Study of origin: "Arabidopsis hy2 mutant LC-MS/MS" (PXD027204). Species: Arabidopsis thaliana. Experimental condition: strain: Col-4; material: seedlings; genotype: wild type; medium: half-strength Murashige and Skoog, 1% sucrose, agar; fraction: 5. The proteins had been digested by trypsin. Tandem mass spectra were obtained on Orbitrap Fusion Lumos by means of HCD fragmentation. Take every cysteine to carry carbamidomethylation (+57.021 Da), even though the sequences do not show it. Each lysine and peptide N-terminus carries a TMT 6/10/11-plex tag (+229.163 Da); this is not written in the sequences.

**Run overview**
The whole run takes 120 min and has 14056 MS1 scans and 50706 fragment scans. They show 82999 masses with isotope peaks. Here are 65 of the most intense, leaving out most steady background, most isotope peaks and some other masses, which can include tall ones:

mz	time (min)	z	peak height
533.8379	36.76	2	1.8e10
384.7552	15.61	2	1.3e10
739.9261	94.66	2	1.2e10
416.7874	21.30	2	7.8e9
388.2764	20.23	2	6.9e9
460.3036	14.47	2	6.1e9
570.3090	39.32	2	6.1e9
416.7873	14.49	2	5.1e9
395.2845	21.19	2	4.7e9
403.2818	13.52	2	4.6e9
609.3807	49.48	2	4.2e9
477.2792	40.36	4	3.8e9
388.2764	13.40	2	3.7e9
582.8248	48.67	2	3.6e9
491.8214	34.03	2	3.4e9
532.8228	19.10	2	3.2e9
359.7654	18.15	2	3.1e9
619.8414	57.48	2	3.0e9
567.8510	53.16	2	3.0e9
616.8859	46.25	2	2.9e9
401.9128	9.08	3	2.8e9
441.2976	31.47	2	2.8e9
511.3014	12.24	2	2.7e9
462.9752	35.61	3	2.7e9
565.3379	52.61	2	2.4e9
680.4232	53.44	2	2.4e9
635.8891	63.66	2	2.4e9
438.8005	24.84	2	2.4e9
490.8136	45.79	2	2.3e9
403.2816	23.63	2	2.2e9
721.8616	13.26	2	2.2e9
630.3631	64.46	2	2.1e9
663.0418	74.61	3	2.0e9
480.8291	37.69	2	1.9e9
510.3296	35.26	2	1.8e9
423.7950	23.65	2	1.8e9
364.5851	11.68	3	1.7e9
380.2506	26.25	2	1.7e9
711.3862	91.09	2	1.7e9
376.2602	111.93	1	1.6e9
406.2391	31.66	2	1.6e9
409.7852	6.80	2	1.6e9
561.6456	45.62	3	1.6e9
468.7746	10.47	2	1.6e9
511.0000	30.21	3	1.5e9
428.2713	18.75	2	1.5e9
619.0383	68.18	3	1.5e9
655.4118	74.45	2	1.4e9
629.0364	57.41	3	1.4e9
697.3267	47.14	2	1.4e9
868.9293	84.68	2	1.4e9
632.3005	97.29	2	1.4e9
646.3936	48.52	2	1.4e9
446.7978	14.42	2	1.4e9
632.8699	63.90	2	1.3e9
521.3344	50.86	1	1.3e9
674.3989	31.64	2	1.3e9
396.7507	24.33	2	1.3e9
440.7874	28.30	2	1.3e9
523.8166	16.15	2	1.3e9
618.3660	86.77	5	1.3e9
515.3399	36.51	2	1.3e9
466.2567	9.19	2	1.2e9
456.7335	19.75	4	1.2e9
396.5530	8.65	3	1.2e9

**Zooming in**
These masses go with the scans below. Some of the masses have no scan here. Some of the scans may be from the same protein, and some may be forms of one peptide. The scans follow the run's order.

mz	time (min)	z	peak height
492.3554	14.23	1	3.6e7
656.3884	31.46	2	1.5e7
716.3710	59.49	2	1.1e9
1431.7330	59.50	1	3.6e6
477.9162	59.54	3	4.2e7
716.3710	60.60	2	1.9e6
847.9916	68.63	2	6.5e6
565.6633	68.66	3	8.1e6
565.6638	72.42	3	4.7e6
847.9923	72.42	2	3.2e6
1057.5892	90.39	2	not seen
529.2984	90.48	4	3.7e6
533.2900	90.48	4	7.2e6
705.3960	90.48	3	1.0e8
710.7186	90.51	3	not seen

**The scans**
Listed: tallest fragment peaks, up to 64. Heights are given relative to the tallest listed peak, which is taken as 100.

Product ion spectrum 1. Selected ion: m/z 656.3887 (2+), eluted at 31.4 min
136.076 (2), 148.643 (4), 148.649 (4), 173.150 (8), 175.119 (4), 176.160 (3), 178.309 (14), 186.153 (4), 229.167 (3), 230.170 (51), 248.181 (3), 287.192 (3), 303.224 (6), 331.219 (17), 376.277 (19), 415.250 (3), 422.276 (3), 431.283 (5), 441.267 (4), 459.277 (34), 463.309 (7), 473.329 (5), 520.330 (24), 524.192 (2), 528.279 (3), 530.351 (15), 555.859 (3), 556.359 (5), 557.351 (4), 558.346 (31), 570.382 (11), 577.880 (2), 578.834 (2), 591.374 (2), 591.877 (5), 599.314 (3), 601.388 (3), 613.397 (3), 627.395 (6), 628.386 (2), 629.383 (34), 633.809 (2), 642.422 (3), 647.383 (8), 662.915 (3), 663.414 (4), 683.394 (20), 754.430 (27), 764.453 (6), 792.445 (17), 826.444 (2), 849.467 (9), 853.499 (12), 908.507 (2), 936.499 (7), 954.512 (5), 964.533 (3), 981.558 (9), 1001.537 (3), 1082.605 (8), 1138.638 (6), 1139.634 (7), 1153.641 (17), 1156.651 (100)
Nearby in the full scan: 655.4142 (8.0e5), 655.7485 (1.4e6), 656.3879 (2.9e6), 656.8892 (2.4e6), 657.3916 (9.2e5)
Plausible peptides:
- TQVAYGSK (99%)
Fragment ions: 136.08: Y immonium; 230.17: intact tag; 303.22: a1; 331.22: b1; 376.28: y1; 431.28: a2; 441.27: b2-H2O; 459.28: b2; 463.31: y2; 520.33: y3; 530.35: a3; 558.35: b3; 601.39: a4; 629.38: b4; 647.38: prec-H2O^2+; 683.39: y4; 754.43: y5; 764.45: a5; 792.45: b5; 849.47: b6; 853.50: y6; 908.51: a7; 936.50: b7; 964.53: y7-NH3; 981.56: y7

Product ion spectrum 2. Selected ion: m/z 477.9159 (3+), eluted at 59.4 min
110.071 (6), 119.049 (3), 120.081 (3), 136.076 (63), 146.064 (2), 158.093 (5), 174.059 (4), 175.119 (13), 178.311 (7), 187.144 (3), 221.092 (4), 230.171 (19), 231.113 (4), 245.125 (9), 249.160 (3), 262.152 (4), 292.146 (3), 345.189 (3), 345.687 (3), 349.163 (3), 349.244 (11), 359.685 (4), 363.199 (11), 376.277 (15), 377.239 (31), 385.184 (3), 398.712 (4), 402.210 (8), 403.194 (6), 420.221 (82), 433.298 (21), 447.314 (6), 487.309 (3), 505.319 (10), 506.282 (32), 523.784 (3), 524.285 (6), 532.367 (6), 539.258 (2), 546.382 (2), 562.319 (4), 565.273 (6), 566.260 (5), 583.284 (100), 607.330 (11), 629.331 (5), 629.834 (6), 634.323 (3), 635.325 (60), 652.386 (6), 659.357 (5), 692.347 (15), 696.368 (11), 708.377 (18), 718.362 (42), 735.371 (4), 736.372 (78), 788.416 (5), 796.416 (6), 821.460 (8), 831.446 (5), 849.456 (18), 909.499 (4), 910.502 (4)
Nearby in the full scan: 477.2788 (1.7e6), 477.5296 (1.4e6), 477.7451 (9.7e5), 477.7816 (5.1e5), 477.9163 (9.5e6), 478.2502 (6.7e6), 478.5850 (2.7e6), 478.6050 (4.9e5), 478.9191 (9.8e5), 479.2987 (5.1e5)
Plausible peptides:
- FEETLYGTSR (99%)
Fragment ions: 120.08: F immonium; 136.08: Y immonium; 158.09: y1-NH3; 175.12: y1; 221.09: int YG; 230.17: intact tag; 245.13: y2-NH3; 262.15: y2; 292.15: y5^2+; 345.19: y3-H2O; 349.24: a1; 363.20: y3; 377.24: b1; 402.21: y4-H2O; 403.19: y4-NH3; 420.22: y4; 506.28: b2; 565.27: y5-H2O; 566.26: y5-NH3; 583.28: y5; 607.33: a3; 635.33: b3; 696.37: y6; 708.38: a4; 718.36: b4-H2O; 736.37: b4; 821.46: a5; 831.45: b5-H2O; 849.46: b5
Another precursor seems to contribute: LSGGDHIHAGTVVGK, 4+, precursor 477.28. Ions: 376.28: y1; 433.30: y2; 487.31: b3; 532.37: y3; 659.36: b5; 796.42: b6; 909.50: b7

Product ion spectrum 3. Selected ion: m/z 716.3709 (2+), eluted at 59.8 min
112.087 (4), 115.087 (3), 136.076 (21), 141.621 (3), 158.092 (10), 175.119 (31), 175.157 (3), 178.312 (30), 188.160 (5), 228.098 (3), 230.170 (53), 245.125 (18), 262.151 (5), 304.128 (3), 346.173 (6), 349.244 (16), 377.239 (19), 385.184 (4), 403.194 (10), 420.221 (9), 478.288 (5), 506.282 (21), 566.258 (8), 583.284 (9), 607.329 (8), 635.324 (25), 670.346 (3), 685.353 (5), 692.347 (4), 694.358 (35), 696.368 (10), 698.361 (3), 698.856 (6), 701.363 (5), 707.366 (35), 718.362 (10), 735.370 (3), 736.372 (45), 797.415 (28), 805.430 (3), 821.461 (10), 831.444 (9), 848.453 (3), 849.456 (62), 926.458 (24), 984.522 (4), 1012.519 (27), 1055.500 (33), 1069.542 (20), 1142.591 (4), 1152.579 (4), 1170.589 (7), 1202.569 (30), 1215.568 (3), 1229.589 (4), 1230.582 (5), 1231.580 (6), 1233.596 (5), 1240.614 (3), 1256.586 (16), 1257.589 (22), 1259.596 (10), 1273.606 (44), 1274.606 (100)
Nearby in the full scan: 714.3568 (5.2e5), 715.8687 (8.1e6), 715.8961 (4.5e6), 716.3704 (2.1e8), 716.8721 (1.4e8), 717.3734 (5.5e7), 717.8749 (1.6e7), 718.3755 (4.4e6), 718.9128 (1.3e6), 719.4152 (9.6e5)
Same neutral mass as scan 2, in a different charge state and at about the same time. Shared peaks include that scan's b3, b4, b5, y1, y2, y4, y5 and y6.
Plausible peptides:
- FEETLYGTSR (99%)
Fragment ions: 112.09: R-NH3 immonium; 136.08: Y immonium; 158.09: y1-NH3; 175.12: y1; 230.17: intact tag; 245.13: y2-NH3; 262.15: y2; 346.17: y3-NH3; 349.24: a1; 377.24: b1; 403.19: y4-NH3; 420.22: y4; 478.29: a2; 506.28: b2; 566.26: y5-NH3; 583.28: y5; 607.33: a3; 635.32: b3; 696.37: y6; 707.37: prec-H2O^2+; 718.36: b4-H2O; 736.37: b4; 797.42: y7; 821.46: a5; 831.44: b5-H2O; 849.46: b5; 926.46: y8; 984.52: a6; 1012.52: b6; 1055.50: y9; 1069.54: b7; 1142.59: a8; 1152.58: b8-H2O; 1170.59: b8

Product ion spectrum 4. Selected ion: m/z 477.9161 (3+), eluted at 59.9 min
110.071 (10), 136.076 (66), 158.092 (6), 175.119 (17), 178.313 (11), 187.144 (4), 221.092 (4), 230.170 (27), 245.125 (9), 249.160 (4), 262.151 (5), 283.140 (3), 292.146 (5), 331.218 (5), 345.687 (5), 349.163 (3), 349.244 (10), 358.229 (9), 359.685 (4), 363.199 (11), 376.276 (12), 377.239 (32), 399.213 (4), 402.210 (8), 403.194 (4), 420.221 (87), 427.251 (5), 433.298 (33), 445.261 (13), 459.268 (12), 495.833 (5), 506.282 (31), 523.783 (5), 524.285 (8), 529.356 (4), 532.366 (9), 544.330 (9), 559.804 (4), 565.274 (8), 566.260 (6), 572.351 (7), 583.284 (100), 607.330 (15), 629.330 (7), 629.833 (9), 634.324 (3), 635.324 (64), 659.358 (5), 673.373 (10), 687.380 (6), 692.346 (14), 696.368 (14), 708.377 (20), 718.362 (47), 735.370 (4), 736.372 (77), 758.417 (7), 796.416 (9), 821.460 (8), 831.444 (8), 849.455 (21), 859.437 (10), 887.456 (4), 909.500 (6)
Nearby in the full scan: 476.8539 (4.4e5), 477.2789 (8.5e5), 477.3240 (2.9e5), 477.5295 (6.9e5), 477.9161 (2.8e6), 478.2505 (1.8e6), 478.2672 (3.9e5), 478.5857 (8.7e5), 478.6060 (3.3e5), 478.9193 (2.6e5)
Same precursor as scan 2. Recurring here: that scan's b5, y1, y2, y3, y4, y5, y5^2+ and y6.
Plausible peptides:
- FEETLYGTSR (99%)
Fragment ions: 136.08: Y immonium; 158.09: y1-NH3; 175.12: y1; 221.09: int YG; 230.17: intact tag; 245.13: y2-NH3; 262.15: y2; 283.14: y5-H2O^2+; 292.15: y5^2+; 349.24: a1; 363.20: y3; 377.24: b1; 399.21: y7^2+; 402.21: y4-H2O; 403.19: y4-NH3; 420.22: y4; 506.28: b2; 565.27: y5-H2O; 566.26: y5-NH3; 583.28: y5; 607.33: a3; 635.32: b3; 696.37: y6; 708.38: a4; 718.36: b4-H2O; 736.37: b4; 821.46: a5; 831.44: b5-H2O; 849.46: b5
Another precursor seems to contribute: LSGGDHIHAGTVVGK, 4+, precursor 477.28. Ions: 376.28: y1; 433.30: y2; 532.37: y3; 544.33: b4; 659.36: b5; 796.42: b6; 909.50: b7

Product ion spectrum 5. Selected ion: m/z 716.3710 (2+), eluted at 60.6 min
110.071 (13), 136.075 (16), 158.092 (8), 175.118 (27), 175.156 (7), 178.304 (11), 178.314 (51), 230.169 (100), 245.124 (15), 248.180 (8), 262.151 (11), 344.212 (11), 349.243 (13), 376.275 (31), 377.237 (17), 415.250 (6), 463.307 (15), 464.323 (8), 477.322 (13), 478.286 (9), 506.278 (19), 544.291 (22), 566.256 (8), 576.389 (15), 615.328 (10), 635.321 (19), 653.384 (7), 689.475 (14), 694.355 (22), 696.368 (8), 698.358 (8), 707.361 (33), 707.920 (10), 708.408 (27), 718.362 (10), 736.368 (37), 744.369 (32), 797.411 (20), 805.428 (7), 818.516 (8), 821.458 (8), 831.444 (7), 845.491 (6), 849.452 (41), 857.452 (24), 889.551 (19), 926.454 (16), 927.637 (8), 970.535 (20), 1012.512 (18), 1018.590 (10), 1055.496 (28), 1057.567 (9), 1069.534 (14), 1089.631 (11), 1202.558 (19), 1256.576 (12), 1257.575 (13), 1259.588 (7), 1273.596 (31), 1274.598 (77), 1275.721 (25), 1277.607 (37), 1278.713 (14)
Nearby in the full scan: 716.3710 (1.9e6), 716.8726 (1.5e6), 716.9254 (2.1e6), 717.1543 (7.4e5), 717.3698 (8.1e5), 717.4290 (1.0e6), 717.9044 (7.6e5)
The same precursor as scan 3. Recurring here: scan 3's b6, b7, y1, y2, y6, y7, y8 and y9.
Plausible peptides:
- FEETLYGTSR (99%)
Fragment ions: 136.08: Y immonium; 158.09: y1-NH3; 175.12: y1; 230.17: intact tag; 245.12: y2-NH3; 262.15: y2; 349.24: a1; 377.24: b1; 478.29: a2; 506.28: b2; 566.26: y5-NH3; 635.32: b3; 696.37: y6; 707.36: prec-H2O^2+; 718.36: b4-H2O; 736.37: b4; 797.41: y7; 821.46: a5; 831.44: b5-H2O; 849.45: b5; 926.45: y8; 1012.51: b6; 1055.50: y9; 1069.53: b7
Another precursor seems to contribute: NAEAELLSK, 2+, precursor 716.93. Ions: 376.28: y1; 415.25: b2; 463.31: y2; 544.29: b3; 576.39: y3; 615.33: b4; 689.48: y4; 744.37: b5; 818.52: y5; 857.45: b6; 889.55: y6; 970.54: b7; 1018.59: y7; 1057.57: b8; 1089.63: y8

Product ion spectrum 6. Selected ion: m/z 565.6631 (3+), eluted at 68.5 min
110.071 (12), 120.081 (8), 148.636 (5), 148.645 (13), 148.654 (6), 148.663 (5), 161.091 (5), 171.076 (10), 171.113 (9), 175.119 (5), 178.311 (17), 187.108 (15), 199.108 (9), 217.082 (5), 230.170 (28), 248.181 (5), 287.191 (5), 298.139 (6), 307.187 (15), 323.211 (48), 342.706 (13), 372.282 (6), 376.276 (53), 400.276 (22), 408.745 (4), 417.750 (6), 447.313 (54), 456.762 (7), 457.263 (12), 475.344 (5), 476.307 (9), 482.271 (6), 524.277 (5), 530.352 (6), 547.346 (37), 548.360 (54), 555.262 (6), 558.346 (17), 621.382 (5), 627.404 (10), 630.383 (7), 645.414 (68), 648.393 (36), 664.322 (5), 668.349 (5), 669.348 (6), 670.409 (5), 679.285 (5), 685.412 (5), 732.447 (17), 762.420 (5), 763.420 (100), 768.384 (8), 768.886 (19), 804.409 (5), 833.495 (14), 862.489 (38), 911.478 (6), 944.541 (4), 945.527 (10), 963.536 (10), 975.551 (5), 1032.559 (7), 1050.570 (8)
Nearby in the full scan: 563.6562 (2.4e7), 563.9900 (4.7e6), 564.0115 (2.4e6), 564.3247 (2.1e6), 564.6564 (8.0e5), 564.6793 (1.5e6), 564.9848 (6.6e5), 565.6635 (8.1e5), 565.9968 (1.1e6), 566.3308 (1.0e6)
Plausible peptides:
- GIFTN(deam)VTSPTAK (99%)
Fragment ions: 120.08: F immonium; 171.11: int PT-CO; 199.11: int PT; 217.08: int TN(deam); 230.17: intact tag; 287.19: b1; 323.21: y4^2+; 372.28: a2; 376.28: y1; 400.28: b2; 447.31: y2; 530.35: y3-H2O; 547.35: b3; 548.36: y3; 627.40: y4-H2O; 630.38: b4-H2O; 645.41: y4; 648.39: b4; 732.45: y5; 763.42: b5; 833.50: y6; 862.49: b6; 945.53: b7-H2O; 963.54: b7; 1032.56: b8-H2O; 1050.57: b8

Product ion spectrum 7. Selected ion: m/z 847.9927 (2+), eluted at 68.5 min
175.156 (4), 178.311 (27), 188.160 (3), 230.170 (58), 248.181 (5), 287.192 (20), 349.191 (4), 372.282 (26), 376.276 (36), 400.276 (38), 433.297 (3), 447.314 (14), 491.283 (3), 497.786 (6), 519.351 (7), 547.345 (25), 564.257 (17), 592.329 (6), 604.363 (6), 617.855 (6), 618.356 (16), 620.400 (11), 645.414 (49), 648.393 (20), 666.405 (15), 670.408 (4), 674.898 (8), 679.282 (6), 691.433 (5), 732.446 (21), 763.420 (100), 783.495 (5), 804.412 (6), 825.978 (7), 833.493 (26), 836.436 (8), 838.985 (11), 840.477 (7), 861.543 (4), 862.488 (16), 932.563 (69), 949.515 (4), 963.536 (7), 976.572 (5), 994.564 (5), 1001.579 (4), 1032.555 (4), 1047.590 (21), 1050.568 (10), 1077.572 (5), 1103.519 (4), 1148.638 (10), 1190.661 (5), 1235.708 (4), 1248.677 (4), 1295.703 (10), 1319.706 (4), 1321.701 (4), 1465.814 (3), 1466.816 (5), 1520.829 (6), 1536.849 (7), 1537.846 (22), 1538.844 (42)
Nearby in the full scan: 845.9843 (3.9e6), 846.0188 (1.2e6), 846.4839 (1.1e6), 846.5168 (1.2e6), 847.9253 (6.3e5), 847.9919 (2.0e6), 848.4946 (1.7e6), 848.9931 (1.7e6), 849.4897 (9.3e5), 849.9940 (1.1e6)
Same neutral mass as scan 6, in a different charge state and at about the same time. Shared peaks include scan 6's b6, b7, b8, y1, y2, y4, y5 and y6.
Plausible peptides:
- GIFTN(deam)VTSPTAK (99%)
Fragment ions: 230.17: intact tag; 287.19: b1; 372.28: a2; 376.28: y1; 400.28: b2; 447.31: y2; 519.35: a3; 547.35: b3; 620.40: a4; 645.41: y4; 648.39: b4; 732.45: y5; 763.42: b5; 833.49: y6; 838.99: prec-H2O^2+; 862.49: b6; 932.56: y7; 963.54: b7; 1032.56: b8-H2O; 1047.59: y8; 1050.57: b8; 1148.64: y9; 1248.68: b10; 1295.70: y10; 1319.71: b11

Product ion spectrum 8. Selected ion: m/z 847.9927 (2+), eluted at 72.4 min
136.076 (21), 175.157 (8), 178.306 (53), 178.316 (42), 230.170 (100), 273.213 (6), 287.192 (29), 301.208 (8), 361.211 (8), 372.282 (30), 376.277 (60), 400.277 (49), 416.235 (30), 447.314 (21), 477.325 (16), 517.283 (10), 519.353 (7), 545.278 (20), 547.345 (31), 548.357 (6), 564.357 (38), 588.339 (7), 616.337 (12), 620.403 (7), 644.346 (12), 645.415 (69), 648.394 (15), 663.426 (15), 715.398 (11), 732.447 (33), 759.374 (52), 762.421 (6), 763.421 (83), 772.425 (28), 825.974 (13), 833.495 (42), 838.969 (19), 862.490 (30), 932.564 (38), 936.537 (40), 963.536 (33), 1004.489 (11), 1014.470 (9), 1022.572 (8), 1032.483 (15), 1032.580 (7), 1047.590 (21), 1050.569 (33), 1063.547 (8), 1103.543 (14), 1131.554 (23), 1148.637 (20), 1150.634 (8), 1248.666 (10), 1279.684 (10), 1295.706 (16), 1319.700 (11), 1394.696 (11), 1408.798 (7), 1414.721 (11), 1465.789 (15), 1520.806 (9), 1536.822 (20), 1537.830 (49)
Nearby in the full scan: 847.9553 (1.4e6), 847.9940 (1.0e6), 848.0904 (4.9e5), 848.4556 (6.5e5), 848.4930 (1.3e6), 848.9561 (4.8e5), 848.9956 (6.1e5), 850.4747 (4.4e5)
The same precursor as scan 7, but 4 min later. Shared peaks include scan 7's y2, y4, y5, y6, y7, y8, y9 and y10.
Plausible peptides:
- GIFTN(deam)VTSPTAK (99%)
Fragment ions: 230.17: intact tag; 287.19: b1; 372.28: a2; 376.28: y1; 400.28: b2; 447.31: y2; 519.35: a3; 547.35: b3; 548.36: y3; 620.40: a4; 645.42: y4; 648.39: b4; 732.45: y5; 763.42: b5; 833.50: y6; 862.49: b6; 932.56: y7; 963.54: b7; 1022.57: a8; 1047.59: y8; 1050.57: b8; 1148.64: y9; 1248.67: b10; 1295.71: y10; 1319.70: b11; 1408.80: y11

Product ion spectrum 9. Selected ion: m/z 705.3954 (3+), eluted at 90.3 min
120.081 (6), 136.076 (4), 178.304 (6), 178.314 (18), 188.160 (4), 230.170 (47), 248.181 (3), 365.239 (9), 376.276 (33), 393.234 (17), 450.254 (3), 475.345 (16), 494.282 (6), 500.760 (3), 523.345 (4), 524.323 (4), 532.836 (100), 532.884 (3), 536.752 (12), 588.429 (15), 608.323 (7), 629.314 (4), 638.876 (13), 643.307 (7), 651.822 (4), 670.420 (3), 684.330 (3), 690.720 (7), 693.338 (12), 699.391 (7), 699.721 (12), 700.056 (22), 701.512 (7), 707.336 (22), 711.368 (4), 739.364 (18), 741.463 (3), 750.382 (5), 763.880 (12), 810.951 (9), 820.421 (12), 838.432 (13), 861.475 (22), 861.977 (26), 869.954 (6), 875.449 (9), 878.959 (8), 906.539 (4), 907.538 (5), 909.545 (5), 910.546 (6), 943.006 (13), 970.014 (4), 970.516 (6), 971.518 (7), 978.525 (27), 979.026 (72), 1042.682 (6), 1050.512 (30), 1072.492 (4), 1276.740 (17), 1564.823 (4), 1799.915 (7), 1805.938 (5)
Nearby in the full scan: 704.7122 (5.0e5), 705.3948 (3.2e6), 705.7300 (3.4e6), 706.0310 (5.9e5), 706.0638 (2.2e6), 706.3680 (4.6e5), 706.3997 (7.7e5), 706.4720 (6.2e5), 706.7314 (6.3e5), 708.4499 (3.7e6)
Plausible peptides:
- YTGGMVPDVNQIIVK with a sodium ion in place of a proton (+21.982 Da) (unlocalised) (90%)
Fragment ions: 136.08: Y immonium; 230.17: intact tag; 365.24: a1; 376.28: y1; 393.23: b1; 475.35: y2; 494.28: b2; 588.43: y3; 608.32: b4; 638.88: y9^2+; 699.39: prec-H2O^3+; 699.72: prec-NH3^3+; 700.06: prec-NH3^3+ 13C; 701.51: y4; 711.37: a5; 739.36: b5; 810.95: y13^2+; 820.42: b6-H2O; 838.43: b6; 861.48: y14^2+; 861.98: y14^2+ 13C; 1042.68: y7; 1072.49: b8; 1276.74: y9

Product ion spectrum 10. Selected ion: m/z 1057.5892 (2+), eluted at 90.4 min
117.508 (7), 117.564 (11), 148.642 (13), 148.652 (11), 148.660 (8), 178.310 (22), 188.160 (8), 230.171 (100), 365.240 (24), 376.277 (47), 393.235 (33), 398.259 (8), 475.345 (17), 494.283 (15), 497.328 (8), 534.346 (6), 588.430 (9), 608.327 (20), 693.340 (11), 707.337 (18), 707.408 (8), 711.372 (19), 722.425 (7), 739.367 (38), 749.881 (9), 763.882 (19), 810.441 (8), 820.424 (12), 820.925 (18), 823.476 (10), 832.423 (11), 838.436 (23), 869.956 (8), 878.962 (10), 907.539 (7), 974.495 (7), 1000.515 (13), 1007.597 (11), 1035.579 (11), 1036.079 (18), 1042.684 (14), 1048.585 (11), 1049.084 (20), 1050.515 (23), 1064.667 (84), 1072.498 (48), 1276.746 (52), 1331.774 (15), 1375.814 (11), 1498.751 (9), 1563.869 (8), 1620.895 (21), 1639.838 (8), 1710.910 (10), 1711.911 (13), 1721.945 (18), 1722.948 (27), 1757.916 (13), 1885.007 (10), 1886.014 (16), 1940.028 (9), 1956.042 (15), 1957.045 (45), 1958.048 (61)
The same neutral mass as scan 9, at another charge and at about the same time. The peaks in common include scan 9's b5, b6, b8, y1, y2, y3, y7 and y9.
Plausible peptides:
- YTGGMVPDVNQIIVK with a sodium ion in place of a proton (+21.982 Da) (unlocalised) (90%)
Fragment ions: 230.17: intact tag; 365.24: a1; 376.28: y1; 393.24: b1; 475.35: y2; 494.28: b2; 588.43: y3; 608.33: b4; 711.37: a5; 739.37: b5; 810.44: a6; 820.42: b6-H2O; 838.44: b6; 1042.68: y7; 1048.59: prec-H2O^2+; 1049.08: prec-NH3^2+; 1072.50: b8; 1276.75: y9; 1375.81: y10; 1563.87: y12; 1620.90: y13; 1639.84: b13; 1721.95: y14; 1722.95: y14 13C

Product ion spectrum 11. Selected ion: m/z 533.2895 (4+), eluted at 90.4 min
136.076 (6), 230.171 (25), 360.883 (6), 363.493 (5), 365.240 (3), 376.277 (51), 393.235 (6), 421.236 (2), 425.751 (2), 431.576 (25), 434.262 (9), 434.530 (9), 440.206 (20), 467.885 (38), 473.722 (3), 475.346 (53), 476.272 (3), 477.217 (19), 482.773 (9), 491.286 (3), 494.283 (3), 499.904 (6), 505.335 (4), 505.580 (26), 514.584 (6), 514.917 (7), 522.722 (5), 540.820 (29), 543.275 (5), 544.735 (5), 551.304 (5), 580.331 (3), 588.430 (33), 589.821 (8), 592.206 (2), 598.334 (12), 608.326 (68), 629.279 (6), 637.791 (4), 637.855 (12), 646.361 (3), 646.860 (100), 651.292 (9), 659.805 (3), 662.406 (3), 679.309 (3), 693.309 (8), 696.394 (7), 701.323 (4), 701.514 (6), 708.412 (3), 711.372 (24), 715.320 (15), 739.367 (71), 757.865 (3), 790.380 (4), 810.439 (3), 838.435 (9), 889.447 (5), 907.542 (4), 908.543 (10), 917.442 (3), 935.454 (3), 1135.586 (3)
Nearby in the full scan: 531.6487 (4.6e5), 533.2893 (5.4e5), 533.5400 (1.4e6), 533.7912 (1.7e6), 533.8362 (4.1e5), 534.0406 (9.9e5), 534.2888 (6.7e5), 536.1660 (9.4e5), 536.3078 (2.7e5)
Plausible peptides: no peptide assigned

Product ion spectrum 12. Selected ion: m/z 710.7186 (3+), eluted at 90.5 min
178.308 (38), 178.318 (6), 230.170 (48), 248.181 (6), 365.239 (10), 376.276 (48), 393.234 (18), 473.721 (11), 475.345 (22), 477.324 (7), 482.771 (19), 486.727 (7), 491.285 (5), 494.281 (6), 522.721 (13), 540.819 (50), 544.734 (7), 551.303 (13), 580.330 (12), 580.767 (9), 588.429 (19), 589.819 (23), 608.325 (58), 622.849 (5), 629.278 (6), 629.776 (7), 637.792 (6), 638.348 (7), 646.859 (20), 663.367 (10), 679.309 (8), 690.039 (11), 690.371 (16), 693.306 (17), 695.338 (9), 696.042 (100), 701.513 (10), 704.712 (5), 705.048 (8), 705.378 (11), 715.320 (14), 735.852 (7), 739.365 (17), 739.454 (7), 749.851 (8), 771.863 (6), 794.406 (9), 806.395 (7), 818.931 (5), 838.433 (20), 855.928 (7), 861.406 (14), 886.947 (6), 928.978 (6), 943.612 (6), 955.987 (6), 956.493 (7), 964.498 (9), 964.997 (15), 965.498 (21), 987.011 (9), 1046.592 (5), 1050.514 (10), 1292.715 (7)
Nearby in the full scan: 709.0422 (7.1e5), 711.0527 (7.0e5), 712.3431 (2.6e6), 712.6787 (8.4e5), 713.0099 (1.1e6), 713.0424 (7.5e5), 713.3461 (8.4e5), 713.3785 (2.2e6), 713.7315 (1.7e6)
Plausible peptides: none found

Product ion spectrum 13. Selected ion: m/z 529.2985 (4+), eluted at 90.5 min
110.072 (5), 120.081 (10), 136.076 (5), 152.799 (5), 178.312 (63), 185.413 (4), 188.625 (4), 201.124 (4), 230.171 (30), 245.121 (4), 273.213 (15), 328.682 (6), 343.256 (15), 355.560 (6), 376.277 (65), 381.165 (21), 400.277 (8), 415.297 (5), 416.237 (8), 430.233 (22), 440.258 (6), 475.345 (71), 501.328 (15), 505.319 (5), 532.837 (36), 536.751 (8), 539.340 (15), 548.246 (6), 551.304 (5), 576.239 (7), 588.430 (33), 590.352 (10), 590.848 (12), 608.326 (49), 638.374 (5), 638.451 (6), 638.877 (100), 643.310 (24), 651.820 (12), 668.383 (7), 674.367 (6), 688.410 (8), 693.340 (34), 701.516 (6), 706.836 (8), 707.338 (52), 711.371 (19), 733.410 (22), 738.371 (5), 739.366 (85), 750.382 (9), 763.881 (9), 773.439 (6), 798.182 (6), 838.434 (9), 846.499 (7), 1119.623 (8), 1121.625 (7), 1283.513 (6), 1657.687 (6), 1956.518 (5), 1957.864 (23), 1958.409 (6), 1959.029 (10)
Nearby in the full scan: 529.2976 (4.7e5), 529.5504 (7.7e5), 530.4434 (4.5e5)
The same neutral mass as scan 9, at another charge and at about the same time. Recurring here: scan 9's b4, b5, b6, y1, y2, y3, y4 and y9^2+.
Plausible peptides:
- YTGGMVPDVNQIIVK + a sodium ion in place of a proton (+21.982 Da) (site open) (90%)
Fragment ions: 136.08: Y immonium; 230.17: intact tag; 376.28: y1; 475.35: y2; 551.30: b3; 576.24: int PD(na)VNQ; 588.43: y3; 590.35: y8^2+; 590.85: y8^2+ 13C; 608.33: b4; 638.88: y9^2+; 688.41: y10^2+; 701.52: y4; 711.37: a5; 739.37: b5; 773.44: y12-H2O^2+; 838.43: b6

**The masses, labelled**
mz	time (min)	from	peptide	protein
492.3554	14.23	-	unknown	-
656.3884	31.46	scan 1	TQVAYGSK	At3g55800
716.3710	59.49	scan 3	FEETLYGTSR	At3g55800
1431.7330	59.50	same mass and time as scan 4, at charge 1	FEETLYGTSR	At3g55800
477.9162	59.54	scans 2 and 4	FEETLYGTSR	At3g55800
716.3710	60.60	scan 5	FEETLYGTSR	At3g55800
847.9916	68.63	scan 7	GIFTN(deam)VTSPTAK	At3g55800
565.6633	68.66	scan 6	GIFTN(deam)VTSPTAK	At3g55800
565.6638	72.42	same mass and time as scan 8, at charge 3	GIFTN(deam)VTSPTAK	At3g55800
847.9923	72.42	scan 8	GIFTN(deam)VTSPTAK	At3g55800
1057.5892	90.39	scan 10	YTGGMVPDVNQIIVK and a sodium ion in place of a proton (+21.982 Da), position not fixed by the fragments	At3g55800
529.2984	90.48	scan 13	YTGGMVPDVNQIIVK + a sodium ion in place of a proton (+21.982 Da) (site open)	At3g55800
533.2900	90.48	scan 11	unknown	-
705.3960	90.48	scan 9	YTGGMVPDVNQIIVK, carrying a sodium ion in place of a proton (+21.982 Da) at an undetermined site	At3g55800
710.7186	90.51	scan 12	unknown	-

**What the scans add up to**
- Scans 1, 2, 3, 4, 5, 6, 7, 8, 9, 10 and 13: 4 peptides of Sedoheptulose-1,7-bisphosphatase, chloroplastic (At3g55800, P46283). These scans cover residues 291-305, 308-319, 361-368 and 374-383 of its 393 residues.